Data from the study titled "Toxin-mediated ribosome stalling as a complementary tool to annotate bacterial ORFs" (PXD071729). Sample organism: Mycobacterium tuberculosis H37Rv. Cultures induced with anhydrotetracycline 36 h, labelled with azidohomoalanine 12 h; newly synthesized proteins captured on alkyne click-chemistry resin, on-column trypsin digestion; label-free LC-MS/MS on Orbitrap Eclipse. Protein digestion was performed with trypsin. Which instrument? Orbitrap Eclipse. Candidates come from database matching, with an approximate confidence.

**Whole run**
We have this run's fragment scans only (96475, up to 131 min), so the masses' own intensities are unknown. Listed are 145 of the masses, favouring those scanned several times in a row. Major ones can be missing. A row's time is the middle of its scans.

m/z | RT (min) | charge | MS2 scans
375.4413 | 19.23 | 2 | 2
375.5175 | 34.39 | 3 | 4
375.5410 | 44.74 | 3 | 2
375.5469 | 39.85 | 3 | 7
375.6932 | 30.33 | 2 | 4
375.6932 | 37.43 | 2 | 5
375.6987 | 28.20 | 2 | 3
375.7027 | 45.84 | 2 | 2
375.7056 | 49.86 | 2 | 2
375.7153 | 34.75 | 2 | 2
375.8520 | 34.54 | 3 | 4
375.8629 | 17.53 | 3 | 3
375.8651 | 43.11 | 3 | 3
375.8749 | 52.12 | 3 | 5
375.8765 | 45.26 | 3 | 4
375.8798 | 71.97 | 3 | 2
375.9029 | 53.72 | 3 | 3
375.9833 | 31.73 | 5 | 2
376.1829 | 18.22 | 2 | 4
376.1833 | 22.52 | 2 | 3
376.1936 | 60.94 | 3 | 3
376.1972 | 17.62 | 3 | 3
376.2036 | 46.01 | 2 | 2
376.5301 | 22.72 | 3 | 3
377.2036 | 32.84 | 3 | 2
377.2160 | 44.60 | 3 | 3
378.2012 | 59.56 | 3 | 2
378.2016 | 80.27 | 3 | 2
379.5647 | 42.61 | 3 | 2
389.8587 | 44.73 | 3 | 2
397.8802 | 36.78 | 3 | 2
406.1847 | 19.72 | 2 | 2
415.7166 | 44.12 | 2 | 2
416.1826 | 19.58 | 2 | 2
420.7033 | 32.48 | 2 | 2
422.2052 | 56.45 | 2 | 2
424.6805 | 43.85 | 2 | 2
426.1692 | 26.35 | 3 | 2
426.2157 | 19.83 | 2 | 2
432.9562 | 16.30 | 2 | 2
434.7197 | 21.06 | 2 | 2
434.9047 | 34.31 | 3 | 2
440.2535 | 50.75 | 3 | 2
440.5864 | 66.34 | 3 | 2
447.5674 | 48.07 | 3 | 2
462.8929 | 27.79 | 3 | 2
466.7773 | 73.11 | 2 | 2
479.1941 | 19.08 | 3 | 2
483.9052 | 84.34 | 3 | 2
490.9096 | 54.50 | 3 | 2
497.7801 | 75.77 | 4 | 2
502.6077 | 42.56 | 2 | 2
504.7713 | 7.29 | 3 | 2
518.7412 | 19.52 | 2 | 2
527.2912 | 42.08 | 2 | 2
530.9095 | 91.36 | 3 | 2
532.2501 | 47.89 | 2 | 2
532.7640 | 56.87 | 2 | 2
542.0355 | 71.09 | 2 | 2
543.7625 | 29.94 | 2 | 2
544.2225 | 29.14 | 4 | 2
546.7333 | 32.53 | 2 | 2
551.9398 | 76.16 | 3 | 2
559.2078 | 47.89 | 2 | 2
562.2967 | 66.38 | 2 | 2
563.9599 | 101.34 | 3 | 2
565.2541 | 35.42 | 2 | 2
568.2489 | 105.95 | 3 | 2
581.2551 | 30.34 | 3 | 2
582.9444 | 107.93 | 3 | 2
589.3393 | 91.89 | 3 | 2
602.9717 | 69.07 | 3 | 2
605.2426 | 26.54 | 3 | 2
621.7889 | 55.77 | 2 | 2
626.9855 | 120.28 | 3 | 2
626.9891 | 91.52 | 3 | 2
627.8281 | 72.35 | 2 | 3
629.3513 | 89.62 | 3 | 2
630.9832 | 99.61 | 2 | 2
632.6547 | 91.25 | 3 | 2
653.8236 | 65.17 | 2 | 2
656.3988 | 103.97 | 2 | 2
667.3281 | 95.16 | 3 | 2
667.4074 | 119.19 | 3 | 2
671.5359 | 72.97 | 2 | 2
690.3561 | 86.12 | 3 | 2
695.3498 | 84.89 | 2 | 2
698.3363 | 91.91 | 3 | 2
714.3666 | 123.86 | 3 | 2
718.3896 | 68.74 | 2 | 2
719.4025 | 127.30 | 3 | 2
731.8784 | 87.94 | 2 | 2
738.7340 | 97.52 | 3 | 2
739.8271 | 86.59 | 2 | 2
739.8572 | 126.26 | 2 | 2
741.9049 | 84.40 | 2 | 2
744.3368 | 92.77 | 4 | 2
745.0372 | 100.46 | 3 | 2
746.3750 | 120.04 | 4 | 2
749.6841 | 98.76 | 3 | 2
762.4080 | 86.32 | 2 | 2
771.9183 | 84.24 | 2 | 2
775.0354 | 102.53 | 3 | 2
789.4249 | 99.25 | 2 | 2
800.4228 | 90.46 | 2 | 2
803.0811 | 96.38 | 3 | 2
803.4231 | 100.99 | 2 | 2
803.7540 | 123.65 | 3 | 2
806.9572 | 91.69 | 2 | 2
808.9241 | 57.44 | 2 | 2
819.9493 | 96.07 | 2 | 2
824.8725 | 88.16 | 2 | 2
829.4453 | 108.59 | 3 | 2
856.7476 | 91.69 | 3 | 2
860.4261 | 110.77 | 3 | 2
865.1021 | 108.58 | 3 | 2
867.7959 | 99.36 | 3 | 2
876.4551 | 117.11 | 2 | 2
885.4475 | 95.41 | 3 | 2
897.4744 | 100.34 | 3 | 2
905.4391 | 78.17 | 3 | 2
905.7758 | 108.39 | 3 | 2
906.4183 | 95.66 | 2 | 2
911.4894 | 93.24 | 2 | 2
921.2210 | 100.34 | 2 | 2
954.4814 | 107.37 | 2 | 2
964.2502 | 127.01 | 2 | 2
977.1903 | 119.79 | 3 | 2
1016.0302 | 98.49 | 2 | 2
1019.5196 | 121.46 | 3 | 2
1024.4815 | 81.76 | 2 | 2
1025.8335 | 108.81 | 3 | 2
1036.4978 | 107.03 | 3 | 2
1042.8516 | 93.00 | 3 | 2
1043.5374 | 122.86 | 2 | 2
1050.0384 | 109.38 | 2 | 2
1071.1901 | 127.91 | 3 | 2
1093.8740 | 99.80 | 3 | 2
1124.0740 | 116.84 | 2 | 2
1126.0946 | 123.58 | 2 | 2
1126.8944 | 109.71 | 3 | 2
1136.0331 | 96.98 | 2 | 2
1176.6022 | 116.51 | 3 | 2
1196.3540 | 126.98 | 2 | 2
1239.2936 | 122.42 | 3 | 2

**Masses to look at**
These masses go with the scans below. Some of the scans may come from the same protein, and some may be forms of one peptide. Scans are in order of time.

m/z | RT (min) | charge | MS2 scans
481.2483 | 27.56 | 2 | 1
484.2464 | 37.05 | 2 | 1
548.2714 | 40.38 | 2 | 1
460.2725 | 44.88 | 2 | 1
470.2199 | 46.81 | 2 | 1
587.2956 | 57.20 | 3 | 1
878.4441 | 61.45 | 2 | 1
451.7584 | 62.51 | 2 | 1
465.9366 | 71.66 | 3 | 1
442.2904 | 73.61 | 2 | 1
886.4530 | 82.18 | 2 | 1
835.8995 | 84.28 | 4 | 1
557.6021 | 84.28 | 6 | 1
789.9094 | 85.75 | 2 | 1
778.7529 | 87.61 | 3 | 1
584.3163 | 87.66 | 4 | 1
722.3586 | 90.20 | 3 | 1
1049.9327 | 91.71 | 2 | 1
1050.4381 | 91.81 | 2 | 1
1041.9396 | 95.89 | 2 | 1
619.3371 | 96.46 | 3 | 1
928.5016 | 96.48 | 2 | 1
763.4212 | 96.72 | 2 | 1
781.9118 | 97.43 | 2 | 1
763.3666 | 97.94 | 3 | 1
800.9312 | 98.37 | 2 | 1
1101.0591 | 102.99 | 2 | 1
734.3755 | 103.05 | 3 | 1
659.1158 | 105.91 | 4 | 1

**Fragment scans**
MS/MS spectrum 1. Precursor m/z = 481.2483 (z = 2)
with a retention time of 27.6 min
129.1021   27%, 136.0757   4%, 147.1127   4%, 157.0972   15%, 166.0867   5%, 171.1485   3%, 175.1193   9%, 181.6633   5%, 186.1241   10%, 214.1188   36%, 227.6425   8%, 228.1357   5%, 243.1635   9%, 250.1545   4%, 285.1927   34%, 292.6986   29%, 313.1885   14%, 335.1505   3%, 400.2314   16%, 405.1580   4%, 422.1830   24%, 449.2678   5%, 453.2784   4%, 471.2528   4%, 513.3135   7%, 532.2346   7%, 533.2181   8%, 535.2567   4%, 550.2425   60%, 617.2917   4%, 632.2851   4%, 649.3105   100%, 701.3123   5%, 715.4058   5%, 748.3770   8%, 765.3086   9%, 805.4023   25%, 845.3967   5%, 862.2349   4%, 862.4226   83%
Hits:
1. VGGVVQSC[+57.0215]R (firm)
Interpreted peaks: 175.1193 (y1); 335.1505 (y2); 422.1830 (y3); 550.2425 (y4); 649.3105 (y5); 748.3770 (y6); 805.4023 (y7); 862.4226 (y8); 157.0972 (b2); 214.1188 (b3); 313.1885 (b4); 405.1580 (y3-NH3); 532.2346 (y4-H2O); 533.2181 (y4-NH3); 632.2851 (y5-NH3); 845.3967 (y8-NH3); 129.1021 (a2); 186.1241 (a3); 285.1927 (a4); 228.1357 (VQ internal)

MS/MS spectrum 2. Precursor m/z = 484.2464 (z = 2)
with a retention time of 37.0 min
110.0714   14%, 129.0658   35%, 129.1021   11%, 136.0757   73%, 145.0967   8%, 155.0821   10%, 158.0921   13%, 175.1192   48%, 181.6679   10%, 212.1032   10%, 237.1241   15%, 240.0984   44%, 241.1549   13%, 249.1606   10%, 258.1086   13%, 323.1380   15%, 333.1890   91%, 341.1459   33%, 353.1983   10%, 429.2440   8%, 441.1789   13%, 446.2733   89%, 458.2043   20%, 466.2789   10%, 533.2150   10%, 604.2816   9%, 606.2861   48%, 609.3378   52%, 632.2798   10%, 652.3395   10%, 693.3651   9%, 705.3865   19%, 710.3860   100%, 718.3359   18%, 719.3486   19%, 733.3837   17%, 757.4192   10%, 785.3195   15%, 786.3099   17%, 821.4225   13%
Hits:
1. EQTYLGTR (firm)
Interpreted peaks: 175.1192 (y1); 333.1890 (y3); 446.2733 (y4); 609.3378 (y5); 710.3860 (y6); 258.1086 (b2); 158.0921 (y1-NH3); 429.2440 (y4-NH3); 693.3651 (y6-NH3); 821.4225 (y7-NH3); 240.0984 (b2-H2O); 341.1459 (b3-H2O); 136.0757 (imm(Y))

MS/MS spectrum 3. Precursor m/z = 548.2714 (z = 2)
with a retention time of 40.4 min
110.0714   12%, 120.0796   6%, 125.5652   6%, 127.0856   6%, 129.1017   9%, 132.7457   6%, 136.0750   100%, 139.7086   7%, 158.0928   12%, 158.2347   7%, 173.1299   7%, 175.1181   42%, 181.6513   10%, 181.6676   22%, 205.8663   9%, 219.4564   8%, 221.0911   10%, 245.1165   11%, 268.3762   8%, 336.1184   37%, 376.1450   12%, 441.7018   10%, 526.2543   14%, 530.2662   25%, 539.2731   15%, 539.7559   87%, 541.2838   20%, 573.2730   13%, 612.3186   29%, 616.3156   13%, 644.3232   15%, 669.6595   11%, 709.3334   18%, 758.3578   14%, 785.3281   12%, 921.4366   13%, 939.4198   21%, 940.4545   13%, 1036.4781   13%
Hits:
1. RTEWANYR (firm)
Interpreted peaks: 175.1181 (y1); 709.3334 (y5); 939.4198 (y7); 573.2730 (b4); 644.3232 (b5); 758.3578 (b6); 921.4366 (b7); 158.0928 (y1-NH3); 616.3156 (a5); 539.2731 (parent-H2O++); 539.7559 (parent-NH3++); 136.0750 (imm(Y))

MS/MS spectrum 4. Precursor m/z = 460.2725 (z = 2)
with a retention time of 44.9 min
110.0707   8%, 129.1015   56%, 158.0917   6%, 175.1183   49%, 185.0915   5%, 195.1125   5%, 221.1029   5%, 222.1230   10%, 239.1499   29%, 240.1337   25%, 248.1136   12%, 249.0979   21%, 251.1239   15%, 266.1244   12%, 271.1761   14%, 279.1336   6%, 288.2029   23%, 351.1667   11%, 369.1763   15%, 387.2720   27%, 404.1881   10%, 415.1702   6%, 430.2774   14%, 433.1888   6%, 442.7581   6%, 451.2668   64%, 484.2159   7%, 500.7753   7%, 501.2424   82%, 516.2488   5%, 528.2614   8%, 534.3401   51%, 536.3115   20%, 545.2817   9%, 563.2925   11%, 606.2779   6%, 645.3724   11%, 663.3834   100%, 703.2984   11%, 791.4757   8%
Hits:
1. QKEFVLR (firm)
Interpreted peaks: 175.1183 (y1); 288.2029 (y2); 387.2720 (y3); 534.3401 (y4); 663.3834 (y5); 791.4757 (y6); 158.0917 (y1-NH3); 271.1761 (y2-NH3); 645.3724 (y5-H2O); 239.1499 (b2-H2O); 240.1337 (b2-NH3); 369.1763 (b3-NH3); 516.2488 (b4-NH3); 451.2668 (parent-H2O++)
Likely interfering peptide: QHPSLLSDPNDR/3 at m/z 460.23, with 266.1244 (b2); 404.1881 (y3); 501.2424 (y4); 563.2925 (b5); 703.2984 (y6)

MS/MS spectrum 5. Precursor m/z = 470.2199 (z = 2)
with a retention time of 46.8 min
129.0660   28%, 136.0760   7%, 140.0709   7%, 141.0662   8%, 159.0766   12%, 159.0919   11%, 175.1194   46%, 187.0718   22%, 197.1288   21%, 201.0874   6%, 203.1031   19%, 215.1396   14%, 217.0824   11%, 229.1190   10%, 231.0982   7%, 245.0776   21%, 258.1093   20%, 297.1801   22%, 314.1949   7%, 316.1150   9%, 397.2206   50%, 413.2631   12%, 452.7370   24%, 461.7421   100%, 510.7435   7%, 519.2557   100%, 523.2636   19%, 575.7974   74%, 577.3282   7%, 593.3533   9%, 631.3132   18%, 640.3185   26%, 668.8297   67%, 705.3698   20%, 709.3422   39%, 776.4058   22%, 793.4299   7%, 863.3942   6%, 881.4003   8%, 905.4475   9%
Hits:
1. TEWANYR (good)
Interpreted peaks: 175.1194 (y1); 523.2636 (y4); 709.3422 (y5); 231.0982 (b2); 203.1031 (a2); 136.0760 (imm(Y)); 159.0919 (imm(W))

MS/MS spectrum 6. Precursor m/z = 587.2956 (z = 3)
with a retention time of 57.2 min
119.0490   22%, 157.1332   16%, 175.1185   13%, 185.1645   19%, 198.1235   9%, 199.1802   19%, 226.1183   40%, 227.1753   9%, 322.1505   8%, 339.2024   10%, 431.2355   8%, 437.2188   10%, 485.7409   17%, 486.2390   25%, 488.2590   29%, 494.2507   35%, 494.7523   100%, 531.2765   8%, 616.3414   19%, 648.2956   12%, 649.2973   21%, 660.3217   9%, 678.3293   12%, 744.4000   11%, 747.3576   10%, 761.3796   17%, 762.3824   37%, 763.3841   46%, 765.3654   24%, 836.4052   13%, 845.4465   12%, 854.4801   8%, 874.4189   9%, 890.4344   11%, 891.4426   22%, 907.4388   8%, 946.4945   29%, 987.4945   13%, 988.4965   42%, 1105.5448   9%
Hits:
1. LVQGGEAPTAASW[+3.9949]GAANR (tentative)
Interpreted peaks: 175.1185 (y1); 431.2355 (y4); 488.2590 (y5); 678.3293 (y6); 765.3654 (y7); 836.4052 (y8); 907.4388 (y9); 1105.5448 (y11); 747.3576 (y7-H2O); 185.1645 (a2)

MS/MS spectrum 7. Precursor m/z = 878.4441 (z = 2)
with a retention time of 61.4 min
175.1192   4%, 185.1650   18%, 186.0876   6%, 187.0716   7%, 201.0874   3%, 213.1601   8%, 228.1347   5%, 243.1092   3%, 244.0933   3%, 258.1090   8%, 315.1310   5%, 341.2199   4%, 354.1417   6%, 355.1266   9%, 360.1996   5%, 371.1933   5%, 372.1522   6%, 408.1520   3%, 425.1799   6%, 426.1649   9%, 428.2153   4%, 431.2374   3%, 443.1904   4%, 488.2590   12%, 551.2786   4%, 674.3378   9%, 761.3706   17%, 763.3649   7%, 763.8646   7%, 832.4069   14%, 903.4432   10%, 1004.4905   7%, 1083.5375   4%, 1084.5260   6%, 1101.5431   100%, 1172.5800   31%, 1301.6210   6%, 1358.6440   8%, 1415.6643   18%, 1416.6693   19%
Hits:
1. LVQGGEAPTAASWGAANR (firm)
Interpreted peaks: 175.1192 (y1); 360.1996 (y3); 431.2374 (y4); 488.2590 (y5); 674.3378 (y6); 761.3706 (y7); 832.4069 (y8); 903.4432 (y9); 1004.4905 (y10); 1101.5431 (y11); 551.2786 (y11++); 1172.5800 (y12); 1301.6210 (y13); 1358.6440 (y14); 1415.6643 (y15); 213.1601 (b2); 341.2199 (b3); 1083.5375 (y11-H2O); 1084.5260 (y11-NH3); 763.3649 (y16-H2O++); 185.1650 (a2); 186.0876 (QG internal); 187.0716 (GE internal); 201.0874 (EA internal); 228.1347 (VQ internal); 243.1092 (QGG internal); 244.0933 (GGE internal); 258.1090 (GEA internal); 315.1310 (GGEA internal); 372.1522 (QGGE internal); 428.2153 (PTAAS internal); 763.8646 (y16-H2O++ 13C); 1416.6693 (y15 13C)

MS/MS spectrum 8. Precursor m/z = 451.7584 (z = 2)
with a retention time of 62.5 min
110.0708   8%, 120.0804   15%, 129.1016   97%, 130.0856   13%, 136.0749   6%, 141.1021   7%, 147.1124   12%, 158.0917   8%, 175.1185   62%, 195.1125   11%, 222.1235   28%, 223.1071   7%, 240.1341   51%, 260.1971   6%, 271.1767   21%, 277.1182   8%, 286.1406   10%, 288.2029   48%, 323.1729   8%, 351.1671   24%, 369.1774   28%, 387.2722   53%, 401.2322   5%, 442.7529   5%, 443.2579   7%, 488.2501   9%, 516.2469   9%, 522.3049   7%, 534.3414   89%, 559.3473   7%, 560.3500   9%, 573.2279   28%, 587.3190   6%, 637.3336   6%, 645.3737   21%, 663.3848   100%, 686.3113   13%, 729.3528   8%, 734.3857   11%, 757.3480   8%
Relative to scan 4, the neutral mass is about 17.03 Da lighter. Recurring here: scan 4's y1, y2, y3, y4 and y5.
Hits:
1. [-17.0265]-QKEFVLR (firm)
Interpreted peaks: 175.1185 (y1); 288.2029 (y2); 387.2722 (y3); 534.3414 (y4); 663.3848 (y5); 240.1341 (b2); 369.1774 (b3); 516.2469 (b4); 158.0917 (y1-NH3); 271.1767 (y2-NH3); 645.3737 (y5-H2O); 222.1235 (b2-H2O); 223.1071 (b2-NH3); 351.1671 (b3-H2O); 488.2501 (a4); 442.7529 (parent-H2O++); 277.1182 (EF internal); 120.0804 (imm(F))

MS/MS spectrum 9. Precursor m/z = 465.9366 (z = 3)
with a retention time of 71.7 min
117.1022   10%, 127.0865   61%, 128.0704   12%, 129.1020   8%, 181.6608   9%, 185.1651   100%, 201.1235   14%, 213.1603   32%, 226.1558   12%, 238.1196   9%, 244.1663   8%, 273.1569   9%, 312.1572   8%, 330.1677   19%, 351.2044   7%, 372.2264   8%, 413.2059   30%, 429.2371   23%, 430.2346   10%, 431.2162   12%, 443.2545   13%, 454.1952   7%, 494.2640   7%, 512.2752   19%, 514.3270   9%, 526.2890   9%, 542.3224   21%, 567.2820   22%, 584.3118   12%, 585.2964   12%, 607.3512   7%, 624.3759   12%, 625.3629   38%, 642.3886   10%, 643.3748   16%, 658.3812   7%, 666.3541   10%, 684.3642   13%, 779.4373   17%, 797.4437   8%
Hits:
1. ASPARKPARTNAR (tentative)
Interpreted peaks: 779.4373 (b8); 238.1196 (b3-H2O)

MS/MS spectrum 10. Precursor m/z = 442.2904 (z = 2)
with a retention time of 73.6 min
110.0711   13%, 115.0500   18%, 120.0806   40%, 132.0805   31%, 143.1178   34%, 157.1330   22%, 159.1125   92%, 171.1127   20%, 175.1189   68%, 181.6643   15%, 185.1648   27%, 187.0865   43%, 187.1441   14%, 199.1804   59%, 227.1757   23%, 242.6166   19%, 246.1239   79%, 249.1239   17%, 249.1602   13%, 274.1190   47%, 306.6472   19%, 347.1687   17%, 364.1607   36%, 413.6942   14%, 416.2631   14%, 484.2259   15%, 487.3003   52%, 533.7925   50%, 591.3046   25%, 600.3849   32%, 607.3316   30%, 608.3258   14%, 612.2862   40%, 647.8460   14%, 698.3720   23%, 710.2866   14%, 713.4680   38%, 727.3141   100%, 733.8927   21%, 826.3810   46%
Hits:
1. AVLLAAGLR (firm)
Interpreted peaks: 175.1189 (y1); 416.2631 (y4); 487.3003 (y5); 600.3849 (y6); 713.4680 (y7); 171.1127 (b2); 143.1178 (a2)

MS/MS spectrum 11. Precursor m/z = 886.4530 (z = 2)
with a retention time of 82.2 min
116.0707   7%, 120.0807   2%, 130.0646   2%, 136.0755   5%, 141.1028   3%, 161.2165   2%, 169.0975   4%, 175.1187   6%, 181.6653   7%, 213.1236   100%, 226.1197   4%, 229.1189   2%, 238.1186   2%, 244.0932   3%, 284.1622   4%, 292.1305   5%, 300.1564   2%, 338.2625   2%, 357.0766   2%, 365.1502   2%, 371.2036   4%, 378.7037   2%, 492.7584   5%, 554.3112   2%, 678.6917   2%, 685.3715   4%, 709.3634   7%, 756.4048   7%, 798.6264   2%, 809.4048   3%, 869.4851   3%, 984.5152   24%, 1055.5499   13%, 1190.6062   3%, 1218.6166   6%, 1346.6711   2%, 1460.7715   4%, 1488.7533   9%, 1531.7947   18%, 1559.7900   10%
Hits:
1. VRDAATAALDAYQAAAPP (firm)
Interpreted peaks: 116.0707 (y1); 213.1236 (y2); 284.1622 (y3); 371.2036 (b3); 685.3715 (b7); 756.4048 (b8); 869.4851 (b9); 984.5152 (b10); 492.7584 (b10++); 1055.5499 (b11); 1218.6166 (b12); 1346.6711 (b13); 709.3634 (b14++); 1488.7533 (b15); 1559.7900 (b16); 1531.7947 (a16); 141.1028 (AP-CO internal); 169.0975 (AP internal); 229.1189 (LD internal); 292.1305 (YQ internal); 300.1564 (ALD internal); 136.0755 (imm(Y))

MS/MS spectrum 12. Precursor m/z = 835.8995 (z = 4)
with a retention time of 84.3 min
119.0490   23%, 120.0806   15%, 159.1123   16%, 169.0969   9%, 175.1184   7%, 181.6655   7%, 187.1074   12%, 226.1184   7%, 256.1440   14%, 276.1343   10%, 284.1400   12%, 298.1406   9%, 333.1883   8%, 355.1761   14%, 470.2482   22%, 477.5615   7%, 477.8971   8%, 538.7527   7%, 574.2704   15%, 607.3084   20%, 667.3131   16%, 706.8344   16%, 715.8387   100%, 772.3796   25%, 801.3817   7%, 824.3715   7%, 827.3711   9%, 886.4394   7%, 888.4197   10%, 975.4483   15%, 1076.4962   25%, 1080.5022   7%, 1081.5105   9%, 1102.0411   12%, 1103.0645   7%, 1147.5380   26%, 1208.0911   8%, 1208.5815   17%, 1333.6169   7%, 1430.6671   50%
Hits:
1. VSESDTVAHPDPSTFQVLPWATSSGHHHSAR (firm)
Interpreted peaks: 175.1184 (y1); 333.1883 (y3); 470.2482 (y4); 607.3084 (y5); 801.3817 (y7); 888.4197 (y8); 975.4483 (y9); 1076.4962 (y10); 538.7527 (y10++); 1147.5380 (y11); 574.2704 (y11++); 1333.6169 (y12); 667.3131 (y12++); 1430.6671 (y13); 715.8387 (y13++); 477.5615 (y13+++); 772.3796 (y14++); 1102.0411 (y20++); 1208.0911 (y22++); 187.1074 (b2); 706.8344 (y13-H2O++); 169.0969 (b2-H2O); 298.1406 (b3-H2O); 159.1123 (a2); 256.1440 (PW-CO internal); 276.1343 (FQ internal); 284.1400 (PW internal); 355.1761 (PWA internal); 120.0806 (imm(F)); 477.8971 (y13+++ 13C)

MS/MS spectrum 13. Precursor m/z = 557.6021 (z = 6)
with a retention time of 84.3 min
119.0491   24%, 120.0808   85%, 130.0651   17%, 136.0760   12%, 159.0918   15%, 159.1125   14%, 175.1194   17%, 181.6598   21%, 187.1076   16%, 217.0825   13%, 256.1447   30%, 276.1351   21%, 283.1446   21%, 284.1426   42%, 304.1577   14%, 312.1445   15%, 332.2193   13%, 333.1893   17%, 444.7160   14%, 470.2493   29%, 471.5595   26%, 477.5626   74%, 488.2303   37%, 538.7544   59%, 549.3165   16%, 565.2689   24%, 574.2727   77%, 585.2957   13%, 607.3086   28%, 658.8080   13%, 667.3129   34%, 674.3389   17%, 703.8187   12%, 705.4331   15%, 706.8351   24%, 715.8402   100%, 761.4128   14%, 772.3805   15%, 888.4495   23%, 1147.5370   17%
Same neutral mass as scan 12, in a different charge state and at about the same time. Recurring here: scan 12's y5, y10++, y11, y11++, y12++, y13++, y13+++ and y14++.
Hits:
1. VSESDTVAHPDPSTFQVLPWATSSGHHHSAR (good)
Interpreted peaks: 175.1194 (y1); 333.1893 (y3); 470.2493 (y4); 607.3086 (y5); 304.1577 (y5++); 444.7160 (y8++); 488.2303 (y9++); 538.7544 (y10++); 1147.5370 (y11); 574.2727 (y11++); 667.3129 (y12++); 715.8402 (y13++); 477.5626 (y13+++); 772.3805 (y14++); 187.1076 (b2); 565.2689 (y11-H2O++); 706.8351 (y13-H2O++); 159.1125 (a2); 217.0825 (SE internal); 256.1447 (PW-CO internal); 276.1351 (FQ internal); 284.1426 (PW internal); 120.0808 (imm(F)); 159.0918 (imm(W))

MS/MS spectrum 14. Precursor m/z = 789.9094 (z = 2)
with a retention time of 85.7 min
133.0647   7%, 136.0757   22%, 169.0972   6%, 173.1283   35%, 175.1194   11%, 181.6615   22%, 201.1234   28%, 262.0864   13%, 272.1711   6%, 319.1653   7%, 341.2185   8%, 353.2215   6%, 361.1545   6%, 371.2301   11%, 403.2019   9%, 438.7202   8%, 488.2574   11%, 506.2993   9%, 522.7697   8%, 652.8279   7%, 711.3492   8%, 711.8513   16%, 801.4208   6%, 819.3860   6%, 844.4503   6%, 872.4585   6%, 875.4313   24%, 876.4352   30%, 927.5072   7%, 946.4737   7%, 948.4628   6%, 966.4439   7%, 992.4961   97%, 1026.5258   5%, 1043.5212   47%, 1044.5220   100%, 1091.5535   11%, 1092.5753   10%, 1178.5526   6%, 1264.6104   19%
Hits:
1. LLNM[+15.9949]VPYFQANPR (good)
Interpreted peaks: 175.1194 (y1); 272.1711 (y2); 992.4961 (y8); 1091.5535 (y9); 341.2185 (b3); 488.2574 (b4); 361.1545 (NM[+15.9949]V internal); 136.0757 (imm(Y))
Likely interfering peptide: TVIGYPAPNLMDTGK/2 at m/z 788.91, with 201.1234 (b2); 371.2301 (b4); 875.4313 (y8); 946.4737 (y9); 1043.5212 (y10)

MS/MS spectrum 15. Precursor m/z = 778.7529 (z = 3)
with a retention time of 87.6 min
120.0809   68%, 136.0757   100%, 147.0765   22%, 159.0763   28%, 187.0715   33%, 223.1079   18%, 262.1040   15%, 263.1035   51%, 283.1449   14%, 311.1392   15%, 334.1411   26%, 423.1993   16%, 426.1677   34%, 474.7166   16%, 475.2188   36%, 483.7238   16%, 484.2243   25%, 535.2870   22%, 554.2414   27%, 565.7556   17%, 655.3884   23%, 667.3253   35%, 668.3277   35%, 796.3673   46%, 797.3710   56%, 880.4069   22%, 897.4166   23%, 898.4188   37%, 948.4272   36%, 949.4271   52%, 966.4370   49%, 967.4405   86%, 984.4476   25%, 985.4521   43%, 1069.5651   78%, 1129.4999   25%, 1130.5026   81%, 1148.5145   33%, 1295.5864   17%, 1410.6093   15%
Hits:
1. IAAAAGAVAAVAEQAPTESPAAAAVR (tentative)
Interpreted peaks: 655.3884 (y7); 1069.5651 (y11); 535.2870 (y11++)
Likely interfering peptide: AVHDMLETSYFDAG/2 at m/z 778.34, with 147.0765 (y2); 262.1040 (y3); 423.1993 (b4); 554.2414 (b5); 667.3253 (b6); 796.3673 (b7); 897.4166 (b8); 984.4476 (b9)

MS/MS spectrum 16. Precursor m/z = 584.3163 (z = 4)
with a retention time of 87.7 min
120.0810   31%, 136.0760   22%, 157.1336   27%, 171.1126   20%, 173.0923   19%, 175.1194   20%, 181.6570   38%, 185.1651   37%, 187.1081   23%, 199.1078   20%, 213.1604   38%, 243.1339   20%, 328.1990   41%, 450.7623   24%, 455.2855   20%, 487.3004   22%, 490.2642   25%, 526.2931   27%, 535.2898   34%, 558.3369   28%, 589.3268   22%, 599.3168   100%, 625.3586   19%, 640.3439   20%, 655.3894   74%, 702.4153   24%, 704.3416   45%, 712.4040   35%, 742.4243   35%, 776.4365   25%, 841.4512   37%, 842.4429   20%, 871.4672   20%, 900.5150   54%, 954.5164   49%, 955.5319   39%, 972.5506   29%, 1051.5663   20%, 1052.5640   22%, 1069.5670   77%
Hits:
1. IAAAAGAVAAVAEQAPTESPAAAAVR (good)
Interpreted peaks: 175.1194 (y1); 487.3004 (y5); 558.3369 (y6); 655.3894 (y7); 328.1990 (y7++); 742.4243 (y8); 871.4672 (y9); 1069.5670 (y11); 535.2898 (y11++); 1051.5663 (y11-H2O); 157.1336 (a2); 1052.5640 (y11-H2O 13C)

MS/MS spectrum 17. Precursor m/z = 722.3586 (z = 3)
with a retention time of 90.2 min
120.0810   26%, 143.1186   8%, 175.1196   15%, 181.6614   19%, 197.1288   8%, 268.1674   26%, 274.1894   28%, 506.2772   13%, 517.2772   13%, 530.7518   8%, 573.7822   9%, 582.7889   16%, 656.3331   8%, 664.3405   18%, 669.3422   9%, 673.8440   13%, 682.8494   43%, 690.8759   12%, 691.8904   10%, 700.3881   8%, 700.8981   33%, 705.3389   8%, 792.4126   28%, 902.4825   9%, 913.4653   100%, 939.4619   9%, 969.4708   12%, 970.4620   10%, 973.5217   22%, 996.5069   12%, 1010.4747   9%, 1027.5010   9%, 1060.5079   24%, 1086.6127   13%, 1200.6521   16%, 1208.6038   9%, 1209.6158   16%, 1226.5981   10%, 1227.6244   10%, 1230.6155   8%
Hits:
1. ADDVVRPTDVGTFAGFGADVR (good)
Interpreted peaks: 175.1196 (y1); 274.1894 (y2); 517.2772 (y5); 664.3405 (y6); 792.4126 (y8); 939.4619 (y9); 656.3331 (b6); 969.4708 (b9); 1226.5981 (b12); 1208.6038 (b12-H2O); 120.0810 (imm(F))

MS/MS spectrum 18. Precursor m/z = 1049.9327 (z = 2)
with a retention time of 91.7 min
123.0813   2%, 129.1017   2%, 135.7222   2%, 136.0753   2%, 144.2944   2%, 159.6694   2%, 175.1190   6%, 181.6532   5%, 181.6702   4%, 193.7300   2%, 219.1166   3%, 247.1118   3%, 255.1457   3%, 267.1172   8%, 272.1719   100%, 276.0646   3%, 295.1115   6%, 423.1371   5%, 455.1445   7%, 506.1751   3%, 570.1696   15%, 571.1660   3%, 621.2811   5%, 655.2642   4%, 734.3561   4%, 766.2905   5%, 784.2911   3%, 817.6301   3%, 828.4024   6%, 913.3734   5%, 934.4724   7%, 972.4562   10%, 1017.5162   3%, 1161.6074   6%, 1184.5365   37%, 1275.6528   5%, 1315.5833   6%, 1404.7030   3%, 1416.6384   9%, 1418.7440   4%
Hits:
1. M[+15.9949]FC[+57.0215]DITMPDGSPSWADPR (good)
Interpreted peaks: 175.1190 (y1); 272.1719 (y2); 828.4024 (y7); 972.4562 (y9); 1184.5365 (y11); 1315.5833 (y12); 1416.6384 (y13); 295.1115 (b2); 455.1445 (b3); 570.1696 (b4); 784.2911 (b6); 255.1457 (y2-NH3); 506.1751 (b4-CH4SO); 766.2905 (b6-H2O); 267.1172 (a2); 276.0646 (C[+57.0215]D internal); 423.1371 (FC[+57.0215]D internal)

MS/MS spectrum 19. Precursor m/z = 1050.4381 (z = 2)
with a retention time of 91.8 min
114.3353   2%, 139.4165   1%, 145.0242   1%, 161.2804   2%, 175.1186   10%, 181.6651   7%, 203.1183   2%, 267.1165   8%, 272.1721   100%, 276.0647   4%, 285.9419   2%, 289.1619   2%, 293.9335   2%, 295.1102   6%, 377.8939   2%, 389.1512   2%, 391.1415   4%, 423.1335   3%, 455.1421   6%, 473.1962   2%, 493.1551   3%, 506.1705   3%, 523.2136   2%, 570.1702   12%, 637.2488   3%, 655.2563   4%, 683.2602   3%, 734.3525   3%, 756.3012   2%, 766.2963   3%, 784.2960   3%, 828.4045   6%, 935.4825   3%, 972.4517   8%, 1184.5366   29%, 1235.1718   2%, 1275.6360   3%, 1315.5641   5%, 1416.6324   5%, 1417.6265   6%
Hits:
1. M[+15.9949]FC[+57.0215]DITMPDGSPSWADPR via the M+1 peak (firm)
Interpreted peaks: 175.1186 (y1); 272.1721 (y2); 828.4045 (y7); 972.4517 (y9); 1184.5366 (y11); 1315.5641 (y12); 1416.6324 (y13); 295.1102 (b2); 455.1421 (b3); 570.1702 (b4); 683.2602 (b5); 784.2960 (b6); 391.1415 (b3-CH4SO); 506.1705 (b4-CH4SO); 766.2963 (b6-H2O); 267.1165 (a2); 655.2563 (a5); 756.3012 (a6); 276.0647 (C[+57.0215]D internal); 389.1512 (C[+57.0215]DI internal); 423.1335 (FC[+57.0215]D internal); 1417.6265 (y13 13C)

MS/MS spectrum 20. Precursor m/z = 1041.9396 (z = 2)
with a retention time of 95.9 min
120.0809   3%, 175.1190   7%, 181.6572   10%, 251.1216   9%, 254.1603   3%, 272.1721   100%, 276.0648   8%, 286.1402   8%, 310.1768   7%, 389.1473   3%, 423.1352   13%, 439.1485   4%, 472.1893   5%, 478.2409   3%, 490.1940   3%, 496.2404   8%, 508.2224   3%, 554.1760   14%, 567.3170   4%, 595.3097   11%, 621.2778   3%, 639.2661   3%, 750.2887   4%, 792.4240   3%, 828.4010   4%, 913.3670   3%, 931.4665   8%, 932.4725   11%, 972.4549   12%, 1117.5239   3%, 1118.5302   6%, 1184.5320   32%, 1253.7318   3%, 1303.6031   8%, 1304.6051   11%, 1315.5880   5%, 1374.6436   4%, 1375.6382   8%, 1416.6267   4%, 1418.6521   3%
Against scan 18, this peptide measures about 15.99 Da lighter. The peaks in common include that scan's y1, y2, y7, y9, y11, y12 and y13. Shifted by that mass: scan 18's b3 to 439.1485, b4 to 554.1760.
Hits:
1. MFC[+57.0215]DITMPDGSPSWADPR (firm)
Interpreted peaks: 175.1190 (y1); 272.1721 (y2); 828.4010 (y7); 972.4549 (y9); 1184.5320 (y11); 1315.5880 (y12); 1416.6267 (y13); 439.1485 (b3); 554.1760 (b4); 254.1603 (y2-H2O); 750.2887 (b6-H2O); 251.1216 (a2); 276.0648 (C[+57.0215]D internal); 389.1473 (C[+57.0215]DI internal); 423.1352 (FC[+57.0215]D internal); 490.1940 (C[+57.0215]DIT internal); 120.0809 (imm(F))

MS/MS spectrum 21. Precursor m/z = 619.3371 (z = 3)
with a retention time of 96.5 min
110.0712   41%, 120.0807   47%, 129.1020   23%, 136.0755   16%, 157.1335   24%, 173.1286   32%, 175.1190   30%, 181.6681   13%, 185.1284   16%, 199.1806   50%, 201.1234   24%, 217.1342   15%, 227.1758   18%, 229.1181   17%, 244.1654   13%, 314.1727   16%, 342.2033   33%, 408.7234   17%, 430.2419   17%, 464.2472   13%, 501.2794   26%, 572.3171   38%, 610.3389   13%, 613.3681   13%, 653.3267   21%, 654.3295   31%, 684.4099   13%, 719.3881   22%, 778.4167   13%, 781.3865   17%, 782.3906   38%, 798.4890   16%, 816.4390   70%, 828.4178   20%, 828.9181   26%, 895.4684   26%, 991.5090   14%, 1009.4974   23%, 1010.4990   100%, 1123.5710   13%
Hits:
1. ALEVVELTGQPFAASAPR (good)
Interpreted peaks: 175.1190 (y1); 430.2419 (y4); 501.2794 (y5); 572.3171 (y6); 719.3881 (y7); 816.4390 (y8); 408.7234 (y8++); 185.1284 (b2); 314.1727 (b3); 157.1335 (a2); 120.0807 (imm(F))
Likely interfering peptide: LLDLQSYLDR/2 at m/z 618.34, with 227.1758 (b2); 342.2033 (b3); 653.3267 (y5); 781.3865 (y6); 1009.4974 (y8)

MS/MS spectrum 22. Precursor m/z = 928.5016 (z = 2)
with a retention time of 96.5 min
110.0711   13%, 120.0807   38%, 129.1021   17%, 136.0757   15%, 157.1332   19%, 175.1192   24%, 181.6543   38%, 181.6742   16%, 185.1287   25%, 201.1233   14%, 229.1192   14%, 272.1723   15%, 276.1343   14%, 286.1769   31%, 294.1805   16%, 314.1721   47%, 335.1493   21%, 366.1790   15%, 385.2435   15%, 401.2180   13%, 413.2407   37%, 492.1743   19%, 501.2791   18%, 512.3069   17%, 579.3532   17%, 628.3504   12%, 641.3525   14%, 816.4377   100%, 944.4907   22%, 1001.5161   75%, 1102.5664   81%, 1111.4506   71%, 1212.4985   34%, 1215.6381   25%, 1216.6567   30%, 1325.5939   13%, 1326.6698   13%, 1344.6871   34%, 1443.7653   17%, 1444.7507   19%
The same neutral mass as scan 21, in a different charge state and at about the same time. Recurring here: scan 21's b2, b3, y1, y5 and y8.
Hits:
1. ALEVVELTGQPFAASAPR (firm)
Interpreted peaks: 175.1192 (y1); 272.1723 (y2); 501.2791 (y5); 816.4377 (y8); 944.4907 (y9); 1001.5161 (y10); 1102.5664 (y11); 1344.6871 (y13); 1443.7653 (y14); 185.1287 (b2); 314.1721 (b3); 413.2407 (b4); 512.3069 (b5); 641.3525 (b6); 1326.6698 (y13-H2O); 157.1332 (a2); 286.1769 (a3); 385.2435 (a4); 201.1233 (EV-CO internal); 229.1192 (EV internal); 120.0807 (imm(F))

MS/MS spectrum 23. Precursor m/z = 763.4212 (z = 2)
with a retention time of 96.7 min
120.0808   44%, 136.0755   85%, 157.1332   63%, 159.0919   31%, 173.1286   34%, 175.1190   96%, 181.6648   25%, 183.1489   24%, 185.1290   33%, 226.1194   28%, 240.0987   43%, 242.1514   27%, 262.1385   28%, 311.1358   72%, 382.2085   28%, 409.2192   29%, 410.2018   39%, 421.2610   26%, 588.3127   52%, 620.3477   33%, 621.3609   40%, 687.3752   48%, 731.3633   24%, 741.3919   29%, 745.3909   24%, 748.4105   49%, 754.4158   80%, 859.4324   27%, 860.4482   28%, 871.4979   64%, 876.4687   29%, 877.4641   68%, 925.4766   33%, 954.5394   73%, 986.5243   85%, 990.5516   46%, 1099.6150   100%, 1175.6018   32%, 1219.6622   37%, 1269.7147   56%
Hits:
1. QQAVIDALVGAGLDR (firm)
Interpreted peaks: 175.1190 (y1); 588.3127 (y6); 687.3752 (y7); 871.4979 (y9); 986.5243 (y10); 1099.6150 (y11); 1269.7147 (y13); 240.0987 (b2-NH3); 311.1358 (b3-NH3); 409.2192 (b4-H2O); 410.2018 (b4-NH3); 1219.6622 (b13-NH3); 754.4158 (parent-H2O++); 157.1332 (AL-CO internal); 185.1290 (AL internal); 242.1514 (AGL internal)

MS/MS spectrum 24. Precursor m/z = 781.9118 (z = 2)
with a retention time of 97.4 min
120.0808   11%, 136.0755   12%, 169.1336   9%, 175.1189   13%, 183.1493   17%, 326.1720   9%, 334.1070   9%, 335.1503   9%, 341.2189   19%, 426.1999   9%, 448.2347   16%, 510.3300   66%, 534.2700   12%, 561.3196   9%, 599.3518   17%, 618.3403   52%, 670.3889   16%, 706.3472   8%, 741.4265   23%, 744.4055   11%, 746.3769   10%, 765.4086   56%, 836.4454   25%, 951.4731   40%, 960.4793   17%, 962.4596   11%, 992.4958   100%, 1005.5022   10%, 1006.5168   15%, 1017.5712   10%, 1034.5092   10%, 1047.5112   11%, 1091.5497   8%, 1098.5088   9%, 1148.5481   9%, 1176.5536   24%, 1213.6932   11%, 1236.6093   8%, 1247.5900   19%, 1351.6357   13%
Compared with scan 14, the neutral mass is about 16.00 Da lighter. Shared peaks include that scan's b3, y1, y8 and y9.
Hits:
1. LLNMVPYFQANPR (good)
Interpreted peaks: 175.1189 (y1); 992.4958 (y8); 1091.5497 (y9); 341.2189 (b3); 120.0808 (imm(F)); 136.0755 (imm(Y))
Likely interfering peptide: VDYRPITDSEAM[+15.9949]DAFGLLC[+57.0215]R/3 at m/z 782.37, with 335.1503 (y2); 448.2347 (y3); 534.2700 (b4); 561.3196 (y4); 618.3403 (y5); 744.4055 (b6); 765.4086 (y6); 836.4454 (y7); 951.4731 (y8); 960.4793 (b8); 1047.5112 (b9); 1098.5088 (y9); 1176.5536 (b10); 1247.5900 (b11)

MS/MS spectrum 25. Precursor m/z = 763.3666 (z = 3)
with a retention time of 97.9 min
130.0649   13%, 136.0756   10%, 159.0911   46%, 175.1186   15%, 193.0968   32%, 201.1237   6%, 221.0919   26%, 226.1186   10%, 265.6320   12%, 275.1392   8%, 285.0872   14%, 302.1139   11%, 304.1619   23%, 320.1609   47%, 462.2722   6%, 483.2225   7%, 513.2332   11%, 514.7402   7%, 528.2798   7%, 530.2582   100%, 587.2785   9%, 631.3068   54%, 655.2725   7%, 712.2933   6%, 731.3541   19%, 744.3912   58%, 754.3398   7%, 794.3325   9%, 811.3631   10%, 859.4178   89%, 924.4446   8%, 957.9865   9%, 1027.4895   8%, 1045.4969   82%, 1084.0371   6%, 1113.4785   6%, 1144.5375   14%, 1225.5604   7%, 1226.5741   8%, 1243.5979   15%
Hits:
1. GYVLGPQAEDNVWDLTPEER (firm)
Interpreted peaks: 175.1186 (y1); 304.1619 (y2); 530.2582 (y4); 265.6320 (y4++); 631.3068 (y5); 744.3912 (y6); 859.4178 (y7); 1045.4969 (y8); 221.0919 (b2); 320.1609 (b3); 1144.5375 (b11); 1243.5979 (b12); 513.2332 (y4-NH3); 1027.4895 (y8-H2O); 514.7402 (y8-NH3++); 1226.5741 (b12-NH3); 193.0968 (a2); 226.1186 (PQ internal); 302.1139 (WD internal); 655.2725 (PQAEDN internal); 136.0756 (imm(Y)); 159.0911 (imm(W))

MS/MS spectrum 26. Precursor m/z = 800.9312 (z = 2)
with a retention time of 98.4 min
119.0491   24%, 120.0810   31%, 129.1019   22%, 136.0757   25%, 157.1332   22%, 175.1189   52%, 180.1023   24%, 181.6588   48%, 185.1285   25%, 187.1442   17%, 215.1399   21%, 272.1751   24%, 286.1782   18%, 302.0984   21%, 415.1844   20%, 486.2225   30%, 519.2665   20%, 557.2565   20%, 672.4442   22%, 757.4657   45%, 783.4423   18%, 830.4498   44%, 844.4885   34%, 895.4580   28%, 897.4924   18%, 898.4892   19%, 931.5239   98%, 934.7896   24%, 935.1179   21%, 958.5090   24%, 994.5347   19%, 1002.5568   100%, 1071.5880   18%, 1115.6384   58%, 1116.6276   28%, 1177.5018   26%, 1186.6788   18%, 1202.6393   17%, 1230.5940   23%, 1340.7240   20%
Hits:
1. ALDDALASGDLAVLTR (firm)
Interpreted peaks: 175.1189 (y1); 672.4442 (y6); 844.4885 (y8); 931.5239 (y9); 1002.5568 (y10); 1115.6384 (y11); 1186.6788 (y12); 185.1285 (b2); 415.1844 (b4); 486.2225 (b5); 157.1332 (a2); 187.1442 (LT-CO internal); 215.1399 (LT internal); 302.0984 (DDA internal)

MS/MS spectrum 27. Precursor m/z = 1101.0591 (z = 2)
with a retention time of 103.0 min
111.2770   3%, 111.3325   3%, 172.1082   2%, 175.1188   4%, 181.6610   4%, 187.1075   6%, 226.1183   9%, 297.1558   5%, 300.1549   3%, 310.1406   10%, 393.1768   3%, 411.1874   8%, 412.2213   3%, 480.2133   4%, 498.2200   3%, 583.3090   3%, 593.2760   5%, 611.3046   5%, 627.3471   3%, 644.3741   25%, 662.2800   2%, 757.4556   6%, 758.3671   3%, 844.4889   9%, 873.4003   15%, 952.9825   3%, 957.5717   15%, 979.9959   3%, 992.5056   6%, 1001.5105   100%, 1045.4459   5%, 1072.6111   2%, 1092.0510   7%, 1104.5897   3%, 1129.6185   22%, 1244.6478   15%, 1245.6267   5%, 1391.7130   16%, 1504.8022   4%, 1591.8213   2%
Hits:
1. QAPPDTSLFDGDLSLPSATLR (firm)
Interpreted peaks: 175.1188 (y1); 644.3741 (y6); 757.4556 (y7); 844.4889 (y8); 957.5717 (y9); 1129.6185 (y11); 1244.6478 (y12); 1391.7130 (y13); 1504.8022 (y14); 1591.8213 (y15); 952.9825 (y18++); 1001.5105 (y19++); 297.1558 (b3); 627.3471 (y6-NH3); 992.5056 (y19-H2O++); 172.1082 (a2); 1092.0510 (parent-H2O++); 310.1406 (PPD internal); 411.1874 (PPDT internal); 498.2200 (PPDTS internal); 611.3046 (PPDTSL internal)

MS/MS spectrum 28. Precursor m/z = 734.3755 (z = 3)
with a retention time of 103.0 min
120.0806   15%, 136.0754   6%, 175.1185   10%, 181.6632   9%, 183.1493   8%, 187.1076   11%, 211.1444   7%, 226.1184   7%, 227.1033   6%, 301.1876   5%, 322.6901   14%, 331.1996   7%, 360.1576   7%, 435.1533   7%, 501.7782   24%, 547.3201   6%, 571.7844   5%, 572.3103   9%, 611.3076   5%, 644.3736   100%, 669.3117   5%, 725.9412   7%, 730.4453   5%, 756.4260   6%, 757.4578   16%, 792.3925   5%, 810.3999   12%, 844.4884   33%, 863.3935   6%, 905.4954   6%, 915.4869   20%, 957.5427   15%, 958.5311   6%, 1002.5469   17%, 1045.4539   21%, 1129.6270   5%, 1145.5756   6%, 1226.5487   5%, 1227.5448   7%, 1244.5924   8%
Same neutral mass as scan 27, in a different charge state and at about the same time. Shared peaks include scan 27's y1, y6, y7, y8 and y11.
Hits:
1. QAPPDTSLFDGDLSLPSATLR (good)
Interpreted peaks: 175.1185 (y1); 547.3201 (y5); 644.3736 (y6); 322.6901 (y6++); 757.4578 (y7); 844.4884 (y8); 1129.6270 (y11); 810.3999 (b8); 792.3925 (b8-H2O); 183.1493 (LP-CO internal); 211.1444 (LP internal); 435.1533 (FDGD internal); 611.3076 (PPDTSL internal); 120.0806 (imm(F))

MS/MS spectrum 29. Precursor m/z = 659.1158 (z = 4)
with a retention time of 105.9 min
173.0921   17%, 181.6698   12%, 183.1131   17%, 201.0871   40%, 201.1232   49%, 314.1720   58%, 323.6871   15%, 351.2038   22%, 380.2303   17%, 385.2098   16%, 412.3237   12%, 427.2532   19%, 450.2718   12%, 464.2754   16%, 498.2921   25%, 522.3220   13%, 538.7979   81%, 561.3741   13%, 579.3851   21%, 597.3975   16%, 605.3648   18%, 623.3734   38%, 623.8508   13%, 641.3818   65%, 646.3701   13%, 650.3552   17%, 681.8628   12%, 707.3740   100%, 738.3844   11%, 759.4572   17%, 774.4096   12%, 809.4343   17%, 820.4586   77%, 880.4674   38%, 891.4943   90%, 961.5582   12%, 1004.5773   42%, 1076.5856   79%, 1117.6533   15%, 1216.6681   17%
Hits:
1. EVPGVAHALLVSVDGLPVAASEHLPR (good)
Interpreted peaks: 522.3220 (y4); 738.3844 (y6); 809.4343 (y7); 880.4674 (y8); 1076.5856 (y10); 538.7979 (y10++); 623.8508 (y12++); 774.4096 (y15++); 820.4586 (b25+++); 201.1232 (a2); 385.2098 (VDGL internal)
Likely interfering peptide: AELLALGAEVFGK/2 at m/z 659.37, with 201.0871 (b2); 314.1720 (b3); 351.2038 (y3); 427.2532 (b4); 450.2718 (y4); 498.2921 (b5); 650.3552 (y6); 707.3740 (y7); 891.4943 (y9); 1004.5773 (y10)

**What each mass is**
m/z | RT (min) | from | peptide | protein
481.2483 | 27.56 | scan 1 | VGGVVQSC[+57.0215]R | Rv3364c
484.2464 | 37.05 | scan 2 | EQTYLGTR | miaA
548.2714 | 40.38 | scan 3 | RTEWANYR | glnA2
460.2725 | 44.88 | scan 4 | QKEFVLR | glnA2
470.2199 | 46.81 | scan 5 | TEWANYR | glnA2
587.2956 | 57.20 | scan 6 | LVQGGEAPTAASW[+3.9949]GAANR (only a guess) | glnA2, if the peptide is right
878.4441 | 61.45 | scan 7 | LVQGGEAPTAASWGAANR | glnA2
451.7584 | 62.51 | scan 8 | [-17.0265]-QKEFVLR | glnA2
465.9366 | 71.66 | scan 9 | ASPARKPARTNAR (only a guess) | Uncharacterized protein (A0A0U0QTE6), if the peptide is right
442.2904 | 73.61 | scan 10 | AVLLAAGLR | glnA2
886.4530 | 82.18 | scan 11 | VRDAATAALDAYQAAAPP | pafC
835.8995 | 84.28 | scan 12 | VSESDTVAHPDPSTFQVLPWATSSGHHHSAR | glnA2
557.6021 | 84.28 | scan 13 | VSESDTVAHPDPSTFQVLPWATSSGHHHSAR | glnA2
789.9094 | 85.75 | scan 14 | LLNM[+15.9949]VPYFQANPR | pafC
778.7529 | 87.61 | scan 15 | IAAAAGAVAAVAEQAPTESPAAAAVR (uncertain) | pafC, if the peptide is right
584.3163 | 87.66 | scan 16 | IAAAAGAVAAVAEQAPTESPAAAAVR | pafC
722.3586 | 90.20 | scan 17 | ADDVVRPTDVGTFAGFGADVR | miaA
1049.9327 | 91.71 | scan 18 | M[+15.9949]FC[+57.0215]DITMPDGSPSWADPR | glnA2
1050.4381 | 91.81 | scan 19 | M[+15.9949]FC[+57.0215]DITMPDGSPSWADPR via the M+1 peak | glnA2
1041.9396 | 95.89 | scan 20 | MFC[+57.0215]DITMPDGSPSWADPR | glnA2
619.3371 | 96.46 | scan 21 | ALEVVELTGQPFAASAPR | miaA
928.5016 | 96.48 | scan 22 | ALEVVELTGQPFAASAPR | miaA
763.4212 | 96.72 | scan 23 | QQAVIDALVGAGLDR | lpqG
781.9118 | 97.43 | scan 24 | LLNMVPYFQANPR | pafC
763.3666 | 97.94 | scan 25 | GYVLGPQAEDNVWDLTPEER | glnA2
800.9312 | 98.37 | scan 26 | ALDDALASGDLAVLTR | miaA
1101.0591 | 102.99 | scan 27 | QAPPDTSLFDGDLSLPSATLR | pafC
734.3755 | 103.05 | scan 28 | QAPPDTSLFDGDLSLPSATLR | pafC
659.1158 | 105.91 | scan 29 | EVPGVAHALLVSVDGLPVAASEHLPR | Rv3364c

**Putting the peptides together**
- Scans 1 and 29: 2 peptides of Serine protease inhibitor Rv3364c (Rv3364c, O50393). These scans cover residues 20-45 and 121-129 of its 130 residues.
- Scans 2, 17, 21, 22 and 26: 4 peptides of tRNA dimethylallyltransferase (miaA, A0A655IPS6). These scans cover residues 52-72, 171-186, 398-415 and 496-503 of its 547 residues.
- Scans 3, 4, 5, 7, 8, 10, 12, 13, 18, 19, 20 and 25: 8 peptides of Glutamine synthetase (glnA2, P9WN37). These scans cover residues 4-10, 62-110, 299-316, 351-359, 364-383 and 425-432 of its 446 residues. Scan 6 may belong here too.
- Scans 11, 14, 16, 24, 27 and 28: 4 peptides of Protein PafC (pafC, P9WIL9). These scans cover residues 11-23, 118-143, 219-239 and 299-316 of its 316 residues. Scan 15 may belong here too.